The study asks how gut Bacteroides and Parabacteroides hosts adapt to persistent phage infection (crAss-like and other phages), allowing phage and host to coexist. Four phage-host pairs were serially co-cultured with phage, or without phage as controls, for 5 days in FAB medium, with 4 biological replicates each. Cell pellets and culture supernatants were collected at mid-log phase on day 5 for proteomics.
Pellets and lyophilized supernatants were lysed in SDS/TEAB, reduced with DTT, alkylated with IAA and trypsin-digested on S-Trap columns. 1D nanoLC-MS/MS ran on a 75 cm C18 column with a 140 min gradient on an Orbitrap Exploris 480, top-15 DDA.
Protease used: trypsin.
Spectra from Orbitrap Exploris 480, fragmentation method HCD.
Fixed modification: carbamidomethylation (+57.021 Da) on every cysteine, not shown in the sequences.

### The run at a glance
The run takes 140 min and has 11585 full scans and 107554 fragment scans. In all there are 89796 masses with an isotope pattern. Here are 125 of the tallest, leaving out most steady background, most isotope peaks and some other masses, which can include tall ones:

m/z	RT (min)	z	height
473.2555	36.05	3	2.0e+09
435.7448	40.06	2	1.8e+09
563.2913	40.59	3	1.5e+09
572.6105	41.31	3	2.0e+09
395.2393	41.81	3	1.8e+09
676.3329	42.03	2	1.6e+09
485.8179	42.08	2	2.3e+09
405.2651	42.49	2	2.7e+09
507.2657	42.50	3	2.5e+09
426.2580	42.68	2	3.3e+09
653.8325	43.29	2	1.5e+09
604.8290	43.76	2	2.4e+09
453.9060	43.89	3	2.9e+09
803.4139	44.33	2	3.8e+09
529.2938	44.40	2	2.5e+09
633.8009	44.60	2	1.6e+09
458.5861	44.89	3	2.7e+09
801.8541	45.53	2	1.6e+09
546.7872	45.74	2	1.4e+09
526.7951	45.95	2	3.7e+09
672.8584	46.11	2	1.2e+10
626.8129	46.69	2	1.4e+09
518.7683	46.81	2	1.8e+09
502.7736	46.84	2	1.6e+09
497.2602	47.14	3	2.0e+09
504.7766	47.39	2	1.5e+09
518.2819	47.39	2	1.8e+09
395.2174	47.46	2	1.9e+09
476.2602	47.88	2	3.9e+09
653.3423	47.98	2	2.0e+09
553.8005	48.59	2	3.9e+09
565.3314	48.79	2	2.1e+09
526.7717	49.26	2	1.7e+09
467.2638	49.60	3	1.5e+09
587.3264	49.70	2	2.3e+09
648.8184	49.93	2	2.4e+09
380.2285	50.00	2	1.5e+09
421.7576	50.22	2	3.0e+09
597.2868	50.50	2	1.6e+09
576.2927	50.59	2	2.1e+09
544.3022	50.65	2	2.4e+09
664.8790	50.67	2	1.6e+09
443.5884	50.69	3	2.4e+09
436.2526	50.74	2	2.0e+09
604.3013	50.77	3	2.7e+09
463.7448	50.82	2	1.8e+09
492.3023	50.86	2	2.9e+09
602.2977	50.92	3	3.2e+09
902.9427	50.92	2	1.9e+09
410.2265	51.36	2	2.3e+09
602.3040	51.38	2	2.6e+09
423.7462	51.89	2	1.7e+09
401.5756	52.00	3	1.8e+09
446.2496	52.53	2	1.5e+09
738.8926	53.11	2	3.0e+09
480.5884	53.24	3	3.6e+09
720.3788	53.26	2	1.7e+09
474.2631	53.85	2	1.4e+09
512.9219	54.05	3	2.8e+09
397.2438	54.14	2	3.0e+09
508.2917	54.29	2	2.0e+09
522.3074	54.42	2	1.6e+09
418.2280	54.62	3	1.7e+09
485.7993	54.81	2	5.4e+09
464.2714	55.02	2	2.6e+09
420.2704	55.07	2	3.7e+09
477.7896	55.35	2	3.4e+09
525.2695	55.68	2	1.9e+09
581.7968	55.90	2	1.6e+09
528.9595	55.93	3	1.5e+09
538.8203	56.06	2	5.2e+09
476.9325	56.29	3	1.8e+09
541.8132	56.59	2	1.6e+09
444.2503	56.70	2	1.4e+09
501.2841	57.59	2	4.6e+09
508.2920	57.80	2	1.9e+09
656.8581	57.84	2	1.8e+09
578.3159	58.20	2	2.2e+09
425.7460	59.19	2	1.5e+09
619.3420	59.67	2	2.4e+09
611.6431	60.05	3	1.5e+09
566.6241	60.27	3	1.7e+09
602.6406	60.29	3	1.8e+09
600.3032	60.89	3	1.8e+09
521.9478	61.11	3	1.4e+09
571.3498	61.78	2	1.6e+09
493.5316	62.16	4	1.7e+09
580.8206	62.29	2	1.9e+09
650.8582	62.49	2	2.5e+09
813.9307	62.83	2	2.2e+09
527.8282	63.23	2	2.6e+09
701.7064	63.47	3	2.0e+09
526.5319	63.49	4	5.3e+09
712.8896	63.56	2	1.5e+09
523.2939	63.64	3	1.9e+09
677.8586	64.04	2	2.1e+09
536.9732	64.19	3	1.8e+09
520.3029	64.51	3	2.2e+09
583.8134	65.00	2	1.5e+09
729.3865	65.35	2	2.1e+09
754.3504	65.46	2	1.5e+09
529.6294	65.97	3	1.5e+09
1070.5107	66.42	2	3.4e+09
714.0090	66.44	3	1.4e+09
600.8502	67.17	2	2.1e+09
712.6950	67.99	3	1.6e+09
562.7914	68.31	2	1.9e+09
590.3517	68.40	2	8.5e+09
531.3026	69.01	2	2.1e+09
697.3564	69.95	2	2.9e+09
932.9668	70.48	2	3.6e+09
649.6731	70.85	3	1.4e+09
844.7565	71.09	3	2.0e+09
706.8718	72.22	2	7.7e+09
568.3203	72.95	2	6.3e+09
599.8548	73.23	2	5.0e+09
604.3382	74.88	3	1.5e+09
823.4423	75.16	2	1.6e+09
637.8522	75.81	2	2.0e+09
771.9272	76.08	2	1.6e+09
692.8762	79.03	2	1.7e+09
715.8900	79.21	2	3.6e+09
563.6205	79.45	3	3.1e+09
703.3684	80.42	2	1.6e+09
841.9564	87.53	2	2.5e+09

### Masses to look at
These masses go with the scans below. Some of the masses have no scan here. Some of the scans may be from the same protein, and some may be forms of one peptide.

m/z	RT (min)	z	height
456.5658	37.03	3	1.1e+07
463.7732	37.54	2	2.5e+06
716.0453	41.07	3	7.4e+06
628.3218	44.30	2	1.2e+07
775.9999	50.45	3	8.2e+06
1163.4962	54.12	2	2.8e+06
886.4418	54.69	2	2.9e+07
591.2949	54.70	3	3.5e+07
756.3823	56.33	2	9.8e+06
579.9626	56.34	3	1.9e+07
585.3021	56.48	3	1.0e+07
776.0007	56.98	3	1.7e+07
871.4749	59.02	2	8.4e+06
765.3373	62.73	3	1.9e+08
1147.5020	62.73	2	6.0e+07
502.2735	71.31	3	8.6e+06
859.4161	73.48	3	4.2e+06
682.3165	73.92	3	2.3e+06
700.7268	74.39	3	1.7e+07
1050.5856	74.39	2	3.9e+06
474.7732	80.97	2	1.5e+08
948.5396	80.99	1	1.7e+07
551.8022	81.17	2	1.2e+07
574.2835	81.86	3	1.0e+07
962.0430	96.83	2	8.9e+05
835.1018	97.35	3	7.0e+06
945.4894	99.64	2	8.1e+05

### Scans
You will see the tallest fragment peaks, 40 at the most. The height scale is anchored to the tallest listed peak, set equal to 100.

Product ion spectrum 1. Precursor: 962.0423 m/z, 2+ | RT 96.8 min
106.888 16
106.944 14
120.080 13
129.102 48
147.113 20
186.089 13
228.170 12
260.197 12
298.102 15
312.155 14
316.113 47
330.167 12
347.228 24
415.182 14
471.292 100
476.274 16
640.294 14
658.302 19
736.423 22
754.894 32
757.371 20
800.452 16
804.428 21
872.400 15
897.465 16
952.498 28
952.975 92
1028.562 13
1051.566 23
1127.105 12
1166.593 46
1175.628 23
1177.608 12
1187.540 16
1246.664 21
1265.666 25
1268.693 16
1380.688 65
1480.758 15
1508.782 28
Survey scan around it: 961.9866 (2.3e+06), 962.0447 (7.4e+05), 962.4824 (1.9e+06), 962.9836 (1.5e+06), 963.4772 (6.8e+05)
Marked peaks: 129.102 (y1-H2O), 147.113 (y1), 312.155 (b3-H2O), 330.167 (b3), 471.292 (y4), 1268.693 (y11)
Putative peptide: ESLVLLQNNQSLLPLNK
How sure: 0.90
Other candidates: none
Another precursor seems to contribute: EGEVKDVDVTDFIESLK (2+), giving 260.197 (y2), 316.113 (b3), 347.228 (y3), 415.182 (b4), 476.274 (y4), 658.302 (b6), 736.423 (y6), 757.371 (b7), 872.400 (b8), 952.498 (y8), 1051.566 (y9), 1166.593 (y10), 1187.540 (b11), 1265.666 (y11), 1380.688 (y12), 1508.782 (y13)

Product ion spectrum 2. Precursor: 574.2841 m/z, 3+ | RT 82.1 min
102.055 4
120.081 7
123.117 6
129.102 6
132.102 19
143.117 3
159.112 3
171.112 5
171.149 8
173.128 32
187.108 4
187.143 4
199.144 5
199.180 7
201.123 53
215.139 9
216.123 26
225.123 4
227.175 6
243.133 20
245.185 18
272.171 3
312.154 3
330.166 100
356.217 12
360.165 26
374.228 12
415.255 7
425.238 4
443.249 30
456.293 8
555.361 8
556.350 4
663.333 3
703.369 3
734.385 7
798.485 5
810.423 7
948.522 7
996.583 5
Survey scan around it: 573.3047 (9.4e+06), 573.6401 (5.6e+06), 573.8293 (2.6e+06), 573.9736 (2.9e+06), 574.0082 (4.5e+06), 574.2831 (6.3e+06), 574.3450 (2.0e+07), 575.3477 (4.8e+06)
Marked peaks: nothing assigned
Putative peptide: no peptide assigned

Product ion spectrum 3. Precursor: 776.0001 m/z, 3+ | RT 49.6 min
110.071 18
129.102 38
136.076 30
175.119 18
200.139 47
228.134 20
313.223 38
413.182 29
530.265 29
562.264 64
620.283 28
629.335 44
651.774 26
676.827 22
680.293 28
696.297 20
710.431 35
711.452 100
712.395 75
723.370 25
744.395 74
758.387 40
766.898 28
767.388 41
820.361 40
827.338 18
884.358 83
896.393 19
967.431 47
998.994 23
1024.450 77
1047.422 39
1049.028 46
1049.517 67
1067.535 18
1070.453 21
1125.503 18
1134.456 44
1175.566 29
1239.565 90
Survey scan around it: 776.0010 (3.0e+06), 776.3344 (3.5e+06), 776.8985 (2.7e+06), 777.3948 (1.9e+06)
Marked peaks: 110.071 (immonium H), 136.076 (immonium Y), 175.119 (y1), 413.182 (b7++), 651.774 (y12++), 680.293 (y13++), 696.297 (y6), 820.361 (y8-CH4SO), 827.338 (y7), 884.358 (y8), 896.393 (b8), 967.431 (b9), 1024.450 (b10), 1047.422 (y9), 1070.453 (y10-CH4SO), 1134.456 (y10)
Putative peptide: TLHPDNM[Oxidation]AAGPASYGMTDTM[Oxidation]GR
How sure: 0.85
Other candidates: TLHPDNM[Oxidation]AAGPASYGM[Oxidation]TDTMGR (0.05)
Too few site-determining ions to place the modification firmly.

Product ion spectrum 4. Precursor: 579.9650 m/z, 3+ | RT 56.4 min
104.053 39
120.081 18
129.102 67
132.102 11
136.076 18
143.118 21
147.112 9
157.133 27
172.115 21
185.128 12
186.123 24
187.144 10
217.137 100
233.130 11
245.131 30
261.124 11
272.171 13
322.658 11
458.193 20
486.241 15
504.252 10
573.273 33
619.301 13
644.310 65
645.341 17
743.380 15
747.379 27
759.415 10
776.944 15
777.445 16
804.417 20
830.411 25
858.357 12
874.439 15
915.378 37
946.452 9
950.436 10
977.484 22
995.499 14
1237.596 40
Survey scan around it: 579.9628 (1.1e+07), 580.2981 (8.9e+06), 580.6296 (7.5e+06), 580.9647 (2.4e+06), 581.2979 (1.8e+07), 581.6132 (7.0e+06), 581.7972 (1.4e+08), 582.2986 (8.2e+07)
Marked peaks: 104.053 (immonium M), 120.081 (immonium F), 136.076 (immonium Y), 157.133 (int LA-CO), 185.128 (int LA), 186.123 (int GK), 217.137 (a2), 233.130 (int PY-CO), 245.131 (b2), 261.124 (int PY), 322.658 (y8++), 486.241 (y6), 573.273 (y7), 619.301 (y13++), 644.310 (y8), 743.380 (y9), 747.379 (y16++), 830.411 (y10), 977.484 (y11), 995.499 (b9), 1237.596 (y13)
Putative peptide: MLAGKPYFSVASGGGT[Dehydrated]GR
How sure: 0.20
Other candidates: MLAGKPYFSVAS[Dehydrated]GGGTGR (0.15); anything else (0.65)
Too few site-determining ions to place the modification firmly.

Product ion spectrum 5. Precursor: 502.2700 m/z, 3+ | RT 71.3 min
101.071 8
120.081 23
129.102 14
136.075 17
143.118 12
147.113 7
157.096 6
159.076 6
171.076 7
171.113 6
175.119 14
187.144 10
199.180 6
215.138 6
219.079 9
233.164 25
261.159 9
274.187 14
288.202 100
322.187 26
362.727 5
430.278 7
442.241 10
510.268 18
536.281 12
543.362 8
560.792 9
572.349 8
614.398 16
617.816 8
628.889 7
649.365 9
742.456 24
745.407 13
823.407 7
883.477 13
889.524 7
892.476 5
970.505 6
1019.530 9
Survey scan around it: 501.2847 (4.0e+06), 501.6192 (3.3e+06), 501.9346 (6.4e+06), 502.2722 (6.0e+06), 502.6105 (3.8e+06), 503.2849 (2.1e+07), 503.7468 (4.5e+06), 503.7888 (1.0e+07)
Marked peaks: 120.081 (immonium F), 129.102 (a2), 136.075 (immonium Y), 157.096 (b2), 175.119 (y1), 322.187 (y2), 442.241 (y7++), 536.281 (y4), 617.816 (y10++), 649.365 (y5), 883.477 (y7), 970.505 (y8)
Putative peptide: VGLYTSPHLVDFR as its M+1 isotope
How sure: 0.99
Other candidates: none

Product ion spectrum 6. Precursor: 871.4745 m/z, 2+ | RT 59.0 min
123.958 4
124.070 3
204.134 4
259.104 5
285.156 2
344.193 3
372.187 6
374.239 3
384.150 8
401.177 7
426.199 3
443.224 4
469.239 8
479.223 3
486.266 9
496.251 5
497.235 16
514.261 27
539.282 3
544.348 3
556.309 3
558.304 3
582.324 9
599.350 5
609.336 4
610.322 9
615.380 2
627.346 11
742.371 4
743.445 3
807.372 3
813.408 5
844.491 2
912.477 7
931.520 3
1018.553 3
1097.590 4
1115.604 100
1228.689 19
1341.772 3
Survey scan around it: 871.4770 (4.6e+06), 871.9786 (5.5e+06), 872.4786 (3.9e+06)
Marked peaks: nothing assigned
Putative peptide: no reliable match

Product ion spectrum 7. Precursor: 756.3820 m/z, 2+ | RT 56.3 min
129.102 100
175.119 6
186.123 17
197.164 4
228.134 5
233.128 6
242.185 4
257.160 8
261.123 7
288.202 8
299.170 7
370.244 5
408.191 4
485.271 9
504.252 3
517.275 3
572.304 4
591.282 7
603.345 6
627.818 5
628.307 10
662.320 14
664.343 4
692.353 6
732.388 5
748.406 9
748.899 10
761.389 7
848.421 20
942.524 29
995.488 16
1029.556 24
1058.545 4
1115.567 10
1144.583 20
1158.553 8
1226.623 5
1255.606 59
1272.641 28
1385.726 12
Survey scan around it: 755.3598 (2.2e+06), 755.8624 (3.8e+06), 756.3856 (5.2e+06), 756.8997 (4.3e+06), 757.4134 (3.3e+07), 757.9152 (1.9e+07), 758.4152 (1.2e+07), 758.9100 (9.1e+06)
Marked peaks: 175.119 (y1), 257.160 (b3), 408.191 (int PYF), 504.252 (y6), 517.275 (b5), 591.282 (y7), 628.307 (y13++), 662.320 (y8), 664.343 (b6), 692.353 (y14++), 761.389 (y9), 848.421 (y10), 995.488 (y11), 1158.553 (y12), 1255.606 (y13)
Putative peptide: AGKPYFSVASGGGTGR
How sure: 0.99
Other candidates: none

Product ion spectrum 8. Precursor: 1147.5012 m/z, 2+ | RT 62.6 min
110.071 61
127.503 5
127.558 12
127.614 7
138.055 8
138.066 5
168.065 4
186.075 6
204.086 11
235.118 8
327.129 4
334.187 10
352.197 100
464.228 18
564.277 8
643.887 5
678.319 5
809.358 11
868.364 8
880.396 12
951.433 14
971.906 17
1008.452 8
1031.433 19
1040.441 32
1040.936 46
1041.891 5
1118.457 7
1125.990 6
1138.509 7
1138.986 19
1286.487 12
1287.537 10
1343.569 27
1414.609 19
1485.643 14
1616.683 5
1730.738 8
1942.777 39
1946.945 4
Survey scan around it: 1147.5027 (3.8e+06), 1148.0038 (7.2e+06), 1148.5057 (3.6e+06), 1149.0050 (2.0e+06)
Marked peaks: 110.071 (immonium H), 235.118 (int HP), 327.129 (int PDN), 334.187 (b3-H2O), 352.197 (b3), 464.228 (y4), 564.277 (b5), 678.319 (b6), 809.358 (b7), 868.364 (y8), 880.396 (b8), 951.433 (b9), 971.906 (y19++), 1008.452 (b10), 1031.433 (y9), 1040.441 (y20++), 1040.936 (y20++ iso1), 1118.457 (y10), 1138.986 (precursor-NH3++), 1343.569 (y13), 1414.609 (y14), 1485.643 (y15), 1616.683 (y16), 1730.738 (y17)
Putative peptide: TLHPDNMAAGPASYGMTDTMGR
How sure: 0.99
Other candidates: none

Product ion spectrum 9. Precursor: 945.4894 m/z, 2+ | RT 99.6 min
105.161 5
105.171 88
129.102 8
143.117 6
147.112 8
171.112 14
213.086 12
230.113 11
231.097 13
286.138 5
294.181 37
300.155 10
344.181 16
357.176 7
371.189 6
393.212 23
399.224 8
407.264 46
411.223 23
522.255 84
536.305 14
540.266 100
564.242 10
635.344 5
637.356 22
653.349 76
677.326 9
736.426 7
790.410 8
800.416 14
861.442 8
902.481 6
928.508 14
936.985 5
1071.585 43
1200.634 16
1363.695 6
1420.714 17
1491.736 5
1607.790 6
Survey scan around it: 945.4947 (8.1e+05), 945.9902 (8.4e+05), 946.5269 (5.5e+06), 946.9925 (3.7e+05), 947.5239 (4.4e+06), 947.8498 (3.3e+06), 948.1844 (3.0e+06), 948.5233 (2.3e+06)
Marked peaks: 129.102 (y1-H2O), 143.117 (a2), 147.112 (y1), 171.112 (b2), 300.155 (int ALD), 357.176 (int LDAG), 371.189 (int ALDA), 399.224 (b4), 411.223 (int EPLA), 536.305 (y9++), 564.242 (y4), 677.326 (y5), 790.410 (y6), 861.442 (y7), 936.985 (precursor-NH3++), 1071.585 (y9), 1200.634 (y10), 1363.695 (y11), 1420.714 (y12), 1491.736 (y13)
Putative peptide: VALDAGYEPLALLCEQK
How sure: 0.99
Other candidates: none

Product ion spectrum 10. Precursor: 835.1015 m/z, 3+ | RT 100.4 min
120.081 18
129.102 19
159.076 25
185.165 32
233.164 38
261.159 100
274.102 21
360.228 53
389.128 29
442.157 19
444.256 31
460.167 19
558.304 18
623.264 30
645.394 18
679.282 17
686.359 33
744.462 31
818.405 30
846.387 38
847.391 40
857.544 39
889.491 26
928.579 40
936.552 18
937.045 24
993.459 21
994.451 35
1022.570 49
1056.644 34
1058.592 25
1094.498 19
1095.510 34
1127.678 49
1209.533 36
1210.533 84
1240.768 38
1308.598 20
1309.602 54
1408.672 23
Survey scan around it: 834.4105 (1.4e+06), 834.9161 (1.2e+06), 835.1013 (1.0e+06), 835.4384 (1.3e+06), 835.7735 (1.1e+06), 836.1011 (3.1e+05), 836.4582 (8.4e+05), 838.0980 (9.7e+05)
Marked peaks: nothing assigned
Putative peptide: none found
Seems to contain ions of: LFVVDTFCGANPATR (2+), giving 261.159 (b2), 360.228 (b3), 444.256 (y4), 686.359 (y7), 846.387 (y8), 993.459 (y9), 1094.498 (y10), 1209.533 (y11), 1308.598 (y12)

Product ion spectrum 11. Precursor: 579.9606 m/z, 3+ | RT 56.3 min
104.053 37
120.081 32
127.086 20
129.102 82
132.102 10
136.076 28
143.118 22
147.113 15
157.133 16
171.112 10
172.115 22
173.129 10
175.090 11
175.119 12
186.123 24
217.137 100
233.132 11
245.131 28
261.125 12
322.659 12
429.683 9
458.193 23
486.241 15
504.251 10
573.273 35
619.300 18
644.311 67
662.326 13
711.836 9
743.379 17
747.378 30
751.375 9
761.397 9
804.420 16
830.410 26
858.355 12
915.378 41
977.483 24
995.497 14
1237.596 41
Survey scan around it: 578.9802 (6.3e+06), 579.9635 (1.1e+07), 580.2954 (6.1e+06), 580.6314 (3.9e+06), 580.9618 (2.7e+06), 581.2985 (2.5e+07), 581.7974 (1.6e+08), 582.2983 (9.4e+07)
Marked peaks: nothing assigned
Putative peptide: no reliable match

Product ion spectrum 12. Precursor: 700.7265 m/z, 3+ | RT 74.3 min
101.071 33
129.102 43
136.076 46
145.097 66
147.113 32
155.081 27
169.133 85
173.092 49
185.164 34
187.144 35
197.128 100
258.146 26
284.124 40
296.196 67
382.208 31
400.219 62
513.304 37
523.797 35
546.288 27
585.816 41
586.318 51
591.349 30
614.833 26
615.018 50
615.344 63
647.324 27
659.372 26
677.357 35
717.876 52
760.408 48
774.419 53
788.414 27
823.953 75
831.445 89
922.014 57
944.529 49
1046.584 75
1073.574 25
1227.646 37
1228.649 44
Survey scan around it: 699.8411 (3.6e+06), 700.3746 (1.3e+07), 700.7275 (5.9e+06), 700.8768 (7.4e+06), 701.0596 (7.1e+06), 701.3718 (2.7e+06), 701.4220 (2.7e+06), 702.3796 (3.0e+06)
Marked peaks: 129.102 (y1-H2O), 147.113 (y1), 258.146 (b3), 296.196 (int PVV), 523.797 (y9++), 591.349 (y5), 717.876 (y13++), 774.419 (y14++), 823.953 (y15++), 922.014 (y17++), 1046.584 (y9)
Putative peptide: SGIPVVIGETTPETKPVFTK
How sure: 0.90
Other candidates: none
Another precursor seems to contribute: TAGPELALELEEK (2+), giving 173.092 (b2), 647.324 (y5), 760.408 (y6), 831.445 (y7), 944.529 (y8), 1073.574 (y9), 1227.646 (y11)

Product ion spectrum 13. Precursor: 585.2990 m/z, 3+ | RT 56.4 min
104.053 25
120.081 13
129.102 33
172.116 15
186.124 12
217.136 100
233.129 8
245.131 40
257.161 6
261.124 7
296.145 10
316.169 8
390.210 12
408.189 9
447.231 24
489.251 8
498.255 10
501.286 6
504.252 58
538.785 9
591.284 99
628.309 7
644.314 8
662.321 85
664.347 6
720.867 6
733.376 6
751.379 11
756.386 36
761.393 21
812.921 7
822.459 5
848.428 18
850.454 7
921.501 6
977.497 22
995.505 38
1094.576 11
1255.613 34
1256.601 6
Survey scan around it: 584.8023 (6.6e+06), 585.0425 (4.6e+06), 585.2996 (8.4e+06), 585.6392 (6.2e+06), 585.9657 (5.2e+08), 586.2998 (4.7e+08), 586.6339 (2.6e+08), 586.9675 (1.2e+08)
Marked peaks: nothing assigned
Putative peptide: none found

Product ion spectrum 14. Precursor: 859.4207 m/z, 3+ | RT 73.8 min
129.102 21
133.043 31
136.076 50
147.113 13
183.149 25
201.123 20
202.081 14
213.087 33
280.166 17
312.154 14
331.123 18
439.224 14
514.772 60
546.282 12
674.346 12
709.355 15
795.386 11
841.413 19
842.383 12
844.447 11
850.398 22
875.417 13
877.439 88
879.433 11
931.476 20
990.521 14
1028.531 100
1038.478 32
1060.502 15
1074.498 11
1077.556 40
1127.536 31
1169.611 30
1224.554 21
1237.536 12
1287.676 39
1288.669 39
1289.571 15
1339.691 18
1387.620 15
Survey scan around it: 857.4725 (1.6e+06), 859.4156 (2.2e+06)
Marked peaks: 129.102 (y1-H2O), 133.043 (immonium C(cam)), 136.076 (immonium Y), 147.113 (y1), 312.154 (int PDV), 514.772 (y10++), 546.282 (y5), 674.346 (y6), 844.447 (y8), 875.417 (y16++), 931.476 (y9), 1028.531 (y10), 1074.498 (b11), 1237.536 (b12), 1339.691 (y13)
Putative peptide: LASEAGLQGSCYPDVPSAVQAAQEK
How sure: 0.90
Other candidates: none

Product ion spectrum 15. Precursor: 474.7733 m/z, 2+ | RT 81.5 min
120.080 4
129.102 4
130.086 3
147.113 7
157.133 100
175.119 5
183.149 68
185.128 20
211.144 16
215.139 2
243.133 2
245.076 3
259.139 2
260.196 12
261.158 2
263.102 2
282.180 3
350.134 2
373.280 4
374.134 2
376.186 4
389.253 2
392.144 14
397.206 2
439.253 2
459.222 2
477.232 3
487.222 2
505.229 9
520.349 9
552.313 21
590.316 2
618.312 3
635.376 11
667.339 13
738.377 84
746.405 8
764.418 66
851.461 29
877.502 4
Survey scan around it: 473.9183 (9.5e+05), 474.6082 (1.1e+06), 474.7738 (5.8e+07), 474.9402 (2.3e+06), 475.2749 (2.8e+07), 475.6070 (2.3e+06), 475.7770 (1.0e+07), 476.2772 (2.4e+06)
Marked peaks: 120.080 (immonium F), 129.102 (y1-H2O), 130.086 (y1-NH3), 147.113 (y1), 157.133 (a2), 185.128 (b2), 215.139 (int IE-CO), 243.133 (int IE), 245.076 (int ED), 260.196 (y2), 261.158 (int FL), 263.102 (int DF), 373.280 (y3), 374.134 (int EDF-H2O), 376.186 (int DFL), 392.144 (int EDF), 439.253 (y7++), 505.229 (int IEDF), 520.349 (y4), 635.376 (y5), 746.405 (y6-H2O), 764.418 (y6), 877.502 (y7)
Putative peptide: AIEDFLLK
How sure: 0.98
Other candidates: none

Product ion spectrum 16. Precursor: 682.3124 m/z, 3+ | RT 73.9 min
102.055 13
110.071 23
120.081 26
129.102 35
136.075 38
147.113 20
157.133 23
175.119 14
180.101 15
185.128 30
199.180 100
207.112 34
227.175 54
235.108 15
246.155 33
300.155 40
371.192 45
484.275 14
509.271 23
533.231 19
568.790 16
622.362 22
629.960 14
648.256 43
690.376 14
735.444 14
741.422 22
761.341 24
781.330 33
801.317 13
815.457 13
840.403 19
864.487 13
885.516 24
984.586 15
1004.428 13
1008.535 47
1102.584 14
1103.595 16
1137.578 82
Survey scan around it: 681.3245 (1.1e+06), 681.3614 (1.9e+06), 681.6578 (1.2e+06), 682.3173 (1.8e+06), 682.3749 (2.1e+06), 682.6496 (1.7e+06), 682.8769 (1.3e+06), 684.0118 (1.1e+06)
Marked peaks: nothing assigned
Putative peptide: unidentified

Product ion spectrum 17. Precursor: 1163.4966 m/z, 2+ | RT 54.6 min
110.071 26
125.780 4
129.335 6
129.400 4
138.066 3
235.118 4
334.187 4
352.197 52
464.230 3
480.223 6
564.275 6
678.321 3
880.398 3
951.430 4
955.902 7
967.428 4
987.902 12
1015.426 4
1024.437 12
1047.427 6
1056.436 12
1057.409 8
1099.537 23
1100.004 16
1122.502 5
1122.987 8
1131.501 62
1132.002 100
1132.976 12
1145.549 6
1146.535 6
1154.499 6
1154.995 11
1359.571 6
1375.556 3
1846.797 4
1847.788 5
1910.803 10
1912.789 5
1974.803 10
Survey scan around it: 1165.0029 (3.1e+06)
The same neutral mass as scan 3, at another charge, but 5 min later. The peaks in common include that scan's b9, b10 and y9.
Marked peaks: 110.071 (immonium H), 334.187 (b3-H2O), 352.197 (b3), 480.223 (y4), 564.275 (b5), 678.321 (b6), 955.902 (y19-CH4SO++), 967.428 (b9), 987.902 (y19++), 1024.437 (b10), 1047.427 (y9), 1056.436 (y20++), 1131.501 (precursor-CH4SO++), 1132.002 (precursor-CH4SO++ iso1), 1154.499 (precursor-H2O++), 1154.995 (precursor-NH3++), 1359.571 (y13), 1846.797 (b18), 1847.788 (b18 iso1), 1910.803 (y19-CH4SO), 1974.803 (y19)
Putative peptide: TLHPDNM[Oxidation]AAGPASYGMTDTM[Oxidation]GR
How sure: 0.70
Other candidates: TLHPDNM[Oxidation]AAGPASYGM[Oxidation]TDTMGR (0.20)
Too few site-determining ions to place the modification firmly.

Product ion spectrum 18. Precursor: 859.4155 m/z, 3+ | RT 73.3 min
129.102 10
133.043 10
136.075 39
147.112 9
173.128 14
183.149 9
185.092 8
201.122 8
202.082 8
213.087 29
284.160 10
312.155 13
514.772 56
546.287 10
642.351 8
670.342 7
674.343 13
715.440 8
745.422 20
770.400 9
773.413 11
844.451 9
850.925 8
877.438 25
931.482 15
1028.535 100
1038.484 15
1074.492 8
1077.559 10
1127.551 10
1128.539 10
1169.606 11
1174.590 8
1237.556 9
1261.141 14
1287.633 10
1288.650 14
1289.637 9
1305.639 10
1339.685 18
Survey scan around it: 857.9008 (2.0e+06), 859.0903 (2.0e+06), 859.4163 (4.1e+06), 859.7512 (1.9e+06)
Same precursor as scan 14 and at about the same time. Recurring here: that scan's y1, y5, y6, y8, y9, y10, y10++ and y13.
Marked peaks: 129.102 (y1-H2O), 133.043 (immonium C(cam)), 136.075 (immonium Y), 147.112 (y1), 185.092 (int PS), 213.087 (int PD), 284.160 (int VPS), 312.155 (int PDV), 514.772 (y10++), 546.287 (y5), 642.351 (b7), 670.342 (y13++), 674.343 (y6), 770.400 (b8), 773.413 (y7), 844.451 (y8), 931.482 (y9), 1028.535 (y10), 1074.492 (b11), 1237.556 (b12), 1339.685 (y13)
Putative peptide: LASEAGLQGSCYPDVPSAVQAAQEK
How sure: 0.90
Other candidates: none

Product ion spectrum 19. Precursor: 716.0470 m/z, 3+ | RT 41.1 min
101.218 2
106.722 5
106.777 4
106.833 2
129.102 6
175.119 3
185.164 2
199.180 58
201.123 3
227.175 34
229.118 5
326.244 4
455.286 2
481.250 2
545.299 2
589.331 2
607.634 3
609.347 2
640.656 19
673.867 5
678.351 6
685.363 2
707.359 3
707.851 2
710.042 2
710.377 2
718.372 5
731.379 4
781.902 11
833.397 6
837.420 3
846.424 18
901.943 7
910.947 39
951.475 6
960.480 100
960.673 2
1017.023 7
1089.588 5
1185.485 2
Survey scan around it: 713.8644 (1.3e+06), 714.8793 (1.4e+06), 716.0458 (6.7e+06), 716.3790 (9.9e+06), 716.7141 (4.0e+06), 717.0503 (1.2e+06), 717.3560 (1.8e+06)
Marked peaks: nothing assigned
Putative peptide: unassigned

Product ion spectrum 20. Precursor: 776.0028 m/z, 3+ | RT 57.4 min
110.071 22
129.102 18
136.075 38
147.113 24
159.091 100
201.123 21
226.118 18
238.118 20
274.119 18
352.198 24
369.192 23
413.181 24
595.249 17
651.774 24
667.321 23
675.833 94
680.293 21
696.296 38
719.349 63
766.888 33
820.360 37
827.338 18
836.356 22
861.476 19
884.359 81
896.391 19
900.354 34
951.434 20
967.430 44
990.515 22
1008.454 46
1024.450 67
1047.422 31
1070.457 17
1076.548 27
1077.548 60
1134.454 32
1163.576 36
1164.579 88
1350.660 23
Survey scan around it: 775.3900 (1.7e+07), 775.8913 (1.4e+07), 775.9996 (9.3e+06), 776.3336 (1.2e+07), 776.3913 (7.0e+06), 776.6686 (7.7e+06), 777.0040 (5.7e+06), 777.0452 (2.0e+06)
The same precursor as scan 3, but 8 min later. The peaks in common include that scan's b9, b10, y6, y7, y8, y9, y10 and y12++.
Marked peaks: 110.071 (immonium H), 136.075 (immonium Y), 226.118 (int AGP), 352.198 (b3), 413.181 (b7++), 595.249 (y5), 651.774 (y12++), 696.296 (y6), 820.360 (y8-CH4SO), 827.338 (y7), 884.359 (y8), 896.391 (b8), 967.430 (b9), 1024.450 (b10), 1047.422 (y9), 1070.457 (y10-CH4SO), 1134.454 (y10)
Putative peptide: TLHPDNM[Oxidation]AAGPASYGMTDTM[Oxidation]GR
How sure: 0.99
Other candidates: none

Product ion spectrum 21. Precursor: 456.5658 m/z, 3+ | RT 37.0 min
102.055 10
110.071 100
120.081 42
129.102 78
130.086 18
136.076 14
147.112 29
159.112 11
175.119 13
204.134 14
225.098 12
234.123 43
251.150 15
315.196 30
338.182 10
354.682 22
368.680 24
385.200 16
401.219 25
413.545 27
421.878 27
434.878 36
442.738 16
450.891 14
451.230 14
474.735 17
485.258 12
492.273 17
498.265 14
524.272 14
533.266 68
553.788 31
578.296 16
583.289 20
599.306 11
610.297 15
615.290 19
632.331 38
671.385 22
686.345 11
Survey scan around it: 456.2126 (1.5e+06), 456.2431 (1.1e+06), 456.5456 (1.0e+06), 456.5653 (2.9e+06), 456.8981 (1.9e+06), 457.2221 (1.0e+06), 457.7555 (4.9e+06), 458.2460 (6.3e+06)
Marked peaks: 110.071 (immonium H), 120.081 (immonium F), 129.102 (y1-H2O), 130.086 (y1-NH3), 147.112 (y1), 204.134 (y2), 225.098 (int HS), 234.123 (a2), 251.150 (int IH), 338.182 (int HSI), 368.680 (b6++), 385.200 (y8++), 450.891 (precursor-NH3+++), 485.258 (y10++), 533.266 (y6), 553.788 (y11++), 632.331 (y7)
Putative peptide: NFHSIHVGGTNGK
How sure: 0.99
Other candidates: none

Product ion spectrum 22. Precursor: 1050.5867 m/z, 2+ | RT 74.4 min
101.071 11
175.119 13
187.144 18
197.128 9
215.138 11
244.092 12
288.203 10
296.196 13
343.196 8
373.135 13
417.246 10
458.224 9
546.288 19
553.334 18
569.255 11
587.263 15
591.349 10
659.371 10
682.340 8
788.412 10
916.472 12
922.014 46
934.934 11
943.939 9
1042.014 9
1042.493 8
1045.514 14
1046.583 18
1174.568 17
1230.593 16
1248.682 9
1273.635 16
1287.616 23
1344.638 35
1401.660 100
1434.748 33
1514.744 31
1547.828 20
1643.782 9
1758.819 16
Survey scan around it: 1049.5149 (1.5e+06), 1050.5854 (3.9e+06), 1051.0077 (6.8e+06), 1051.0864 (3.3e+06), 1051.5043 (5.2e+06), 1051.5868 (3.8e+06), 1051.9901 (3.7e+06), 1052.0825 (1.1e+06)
Same neutral mass as scan 12, in a different charge state and at about the same time. Shared peaks include that scan's y5, y9 and y17++.
Marked peaks: 296.196 (int PVV), 553.334 (b6), 591.349 (y5), 922.014 (y17++), 1046.583 (y9), 1248.682 (y11), 1434.748 (y13), 1547.828 (y14)
Putative peptide: SGIPVVIGETTPETKPVFTK
How sure: 0.90
Other candidates: none
Another precursor seems to contribute: TIQDELGGGGQEQEIEELR (2+), giving 175.119 (y1), 215.138 (b2), 288.203 (y2), 343.196 (b3), 417.246 (y3), 458.224 (b4), 546.288 (y4), 587.263 (b5), 659.371 (y5), 788.412 (y6), 916.472 (y7), 1045.514 (y8), 1230.593 (y10), 1287.616 (y11), 1344.638 (y12), 1401.660 (y13), 1514.744 (y14), 1643.782 (y15), 1758.819 (y16)

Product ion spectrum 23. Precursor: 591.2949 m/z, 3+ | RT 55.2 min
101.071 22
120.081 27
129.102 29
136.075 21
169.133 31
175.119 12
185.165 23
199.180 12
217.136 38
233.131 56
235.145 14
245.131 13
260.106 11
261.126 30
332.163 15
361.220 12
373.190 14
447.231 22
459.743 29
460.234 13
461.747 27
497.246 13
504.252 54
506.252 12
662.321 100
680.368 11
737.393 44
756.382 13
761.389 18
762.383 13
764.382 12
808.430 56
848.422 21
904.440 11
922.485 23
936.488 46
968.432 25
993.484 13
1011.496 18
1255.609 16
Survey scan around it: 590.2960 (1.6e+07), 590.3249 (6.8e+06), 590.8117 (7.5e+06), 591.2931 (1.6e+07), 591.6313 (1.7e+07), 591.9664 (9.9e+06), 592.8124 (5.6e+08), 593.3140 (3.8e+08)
Compared with scan 7, the neutral mass is about 260.11 Da heavier. Recurring here: that scan's y1, y6, y8, y9, y10 and y13.
Marked peaks: 120.081 (immonium F), 136.075 (immonium Y), 175.119 (y1), 233.131 (a2), 261.126 (b2), 332.163 (b3), 447.231 (y5), 497.246 (b9-H2O++), 504.252 (y6), 506.252 (b9++), 662.321 (y8), 756.382 (y16++), 761.389 (y9), 848.422 (y10), 993.484 (b9-H2O), 1011.496 (b9), 1255.609 (y13)
Putative peptide: M[Oxidation]LAGKPYFSVASGGGTGR
How sure: 0.99
Other candidates: none

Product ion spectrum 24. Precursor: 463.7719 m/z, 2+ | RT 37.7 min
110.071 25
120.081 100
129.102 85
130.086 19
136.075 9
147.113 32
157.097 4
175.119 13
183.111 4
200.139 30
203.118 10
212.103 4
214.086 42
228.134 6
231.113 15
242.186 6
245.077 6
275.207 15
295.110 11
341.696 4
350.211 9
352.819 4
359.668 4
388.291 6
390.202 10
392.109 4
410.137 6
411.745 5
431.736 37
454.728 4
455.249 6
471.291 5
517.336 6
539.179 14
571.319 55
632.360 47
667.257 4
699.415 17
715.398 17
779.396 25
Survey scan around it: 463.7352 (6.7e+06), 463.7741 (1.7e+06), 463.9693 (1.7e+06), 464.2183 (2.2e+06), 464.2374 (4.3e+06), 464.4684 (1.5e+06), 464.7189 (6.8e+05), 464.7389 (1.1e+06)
Marked peaks: nothing assigned
Putative peptide: no peptide assigned
Seems to contain ions of: FM[Oxidation]DEIKK (2+), giving 147.113 (y1), 275.207 (y2), 295.110 (b2), 388.291 (y3), 410.137 (b3), 517.336 (y4), 539.179 (b4), 632.360 (y5), 779.396 (y6)

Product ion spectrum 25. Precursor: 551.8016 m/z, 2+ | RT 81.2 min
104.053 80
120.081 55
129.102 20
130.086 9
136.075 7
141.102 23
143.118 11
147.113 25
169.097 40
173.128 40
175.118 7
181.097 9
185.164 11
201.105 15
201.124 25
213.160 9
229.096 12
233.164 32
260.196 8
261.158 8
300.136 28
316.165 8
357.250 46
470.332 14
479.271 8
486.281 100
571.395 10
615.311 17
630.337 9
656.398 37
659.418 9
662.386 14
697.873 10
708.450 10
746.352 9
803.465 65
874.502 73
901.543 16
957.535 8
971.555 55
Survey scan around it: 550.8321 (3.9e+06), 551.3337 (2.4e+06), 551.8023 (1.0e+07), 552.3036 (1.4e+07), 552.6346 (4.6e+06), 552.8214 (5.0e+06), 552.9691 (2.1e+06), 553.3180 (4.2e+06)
Marked peaks: 104.053 (immonium M), 120.081 (immonium F), 129.102 (y1-H2O), 130.086 (y1-NH3), 141.102 (int PA-CO), 147.113 (y1), 169.097 (int PA), 201.105 (a2), 260.196 (y2), 300.136 (b3), 316.165 (int PAF), 357.250 (y3), 470.332 (y4), 486.281 (y9++), 615.311 (int PAFGEL), 656.398 (y6), 746.352 (b7), 803.465 (y7), 874.502 (y8), 971.555 (y9)
Putative peptide: MPAFGELPLK
How sure: 0.99
Other candidates: none

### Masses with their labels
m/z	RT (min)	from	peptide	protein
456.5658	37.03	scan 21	NFHSIHVGGTNGK	fgs
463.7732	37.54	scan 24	no label	-
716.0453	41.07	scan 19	no label	-
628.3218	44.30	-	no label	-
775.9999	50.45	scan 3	TLHPDNM[Oxidation]AAGPASYGMTDTM[Oxidation]GR (site uncertain)	GGGtGRT protein (A0A6N2T2P9)
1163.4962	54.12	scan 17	TLHPDNM[Oxidation]AAGPASYGMTDTM[Oxidation]GR (site uncertain)	GGGtGRT protein (A0A6N2T2P9)
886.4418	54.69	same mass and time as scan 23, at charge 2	M[Oxidation]LAGKPYFSVASGGGTGR	GGGtGRT protein (A0A6N2T2P9)
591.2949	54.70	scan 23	M[Oxidation]LAGKPYFSVASGGGTGR	GGGtGRT protein (A0A6N2T2P9)
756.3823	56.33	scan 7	AGKPYFSVASGGGTGR	GGGtGRT protein (A0A6N2T2P9)
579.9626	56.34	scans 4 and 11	MLAGKPYFSVASGGGT[Dehydrated]GR (only a guess)	GGGtGRT protein (A0A6N2T2P9), if the peptide is right
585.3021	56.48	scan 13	no label	-
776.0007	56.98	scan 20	TLHPDNM[Oxidation]AAGPASYGMTDTM[Oxidation]GR	GGGtGRT protein (A0A6N2T2P9)
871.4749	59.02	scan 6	no label	-
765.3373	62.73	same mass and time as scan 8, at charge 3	TLHPDNMAAGPASYGMTDTMGR	GGGtGRT protein (A0A6N2T2P9)
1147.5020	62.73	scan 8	TLHPDNMAAGPASYGMTDTMGR	GGGtGRT protein (A0A6N2T2P9)
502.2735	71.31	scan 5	VGLYTSPHLVDFR as its M+1 isotope	fgs
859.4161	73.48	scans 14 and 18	LASEAGLQGSCYPDVPSAVQAAQEK	fgs
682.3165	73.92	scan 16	no label	-
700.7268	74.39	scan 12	SGIPVVIGETTPETKPVFTK	fgs
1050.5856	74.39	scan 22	SGIPVVIGETTPETKPVFTK	fgs
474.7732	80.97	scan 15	AIEDFLLK	trxC
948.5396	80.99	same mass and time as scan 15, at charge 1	AIEDFLLK	trxC
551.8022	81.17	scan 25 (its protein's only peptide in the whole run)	MPAFGELPLK	Uncharacterized protein (A0A4Q5HCF2) (rests on one peptide)
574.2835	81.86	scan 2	no label	-
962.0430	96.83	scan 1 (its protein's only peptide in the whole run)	ESLVLLQNNQSLLPLNK	Glycoside hydrolase family 3 protein (A0AAQ0LMH9) (rests on one peptide)
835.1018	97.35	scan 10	no label	-
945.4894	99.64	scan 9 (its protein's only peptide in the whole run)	VALDAGYEPLALLCEQK	RNA methyltransferase (A0AB37M9R4) (rests on one peptide)

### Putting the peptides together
- Scans 3, 7, 8, 17, 20 and 23: 3 peptides of GGGtGRT protein (BILFYP9_01378, A0A6N2T2P9, Bacteroides intestinalis). These scans cover residues 250-289 of its 336 residues. Scan 4 may belong here too.
- Scans 5, 12, 14, 18, 21 and 22: 4 peptides of Dihydrofolate synthase/folylpolyglutamate synthase (fgs, A0A6N2W8H6, Bacteroides intestinalis). These scans cover residues 45-57, 75-87, 191-210 and 364-388 of its 417 residues.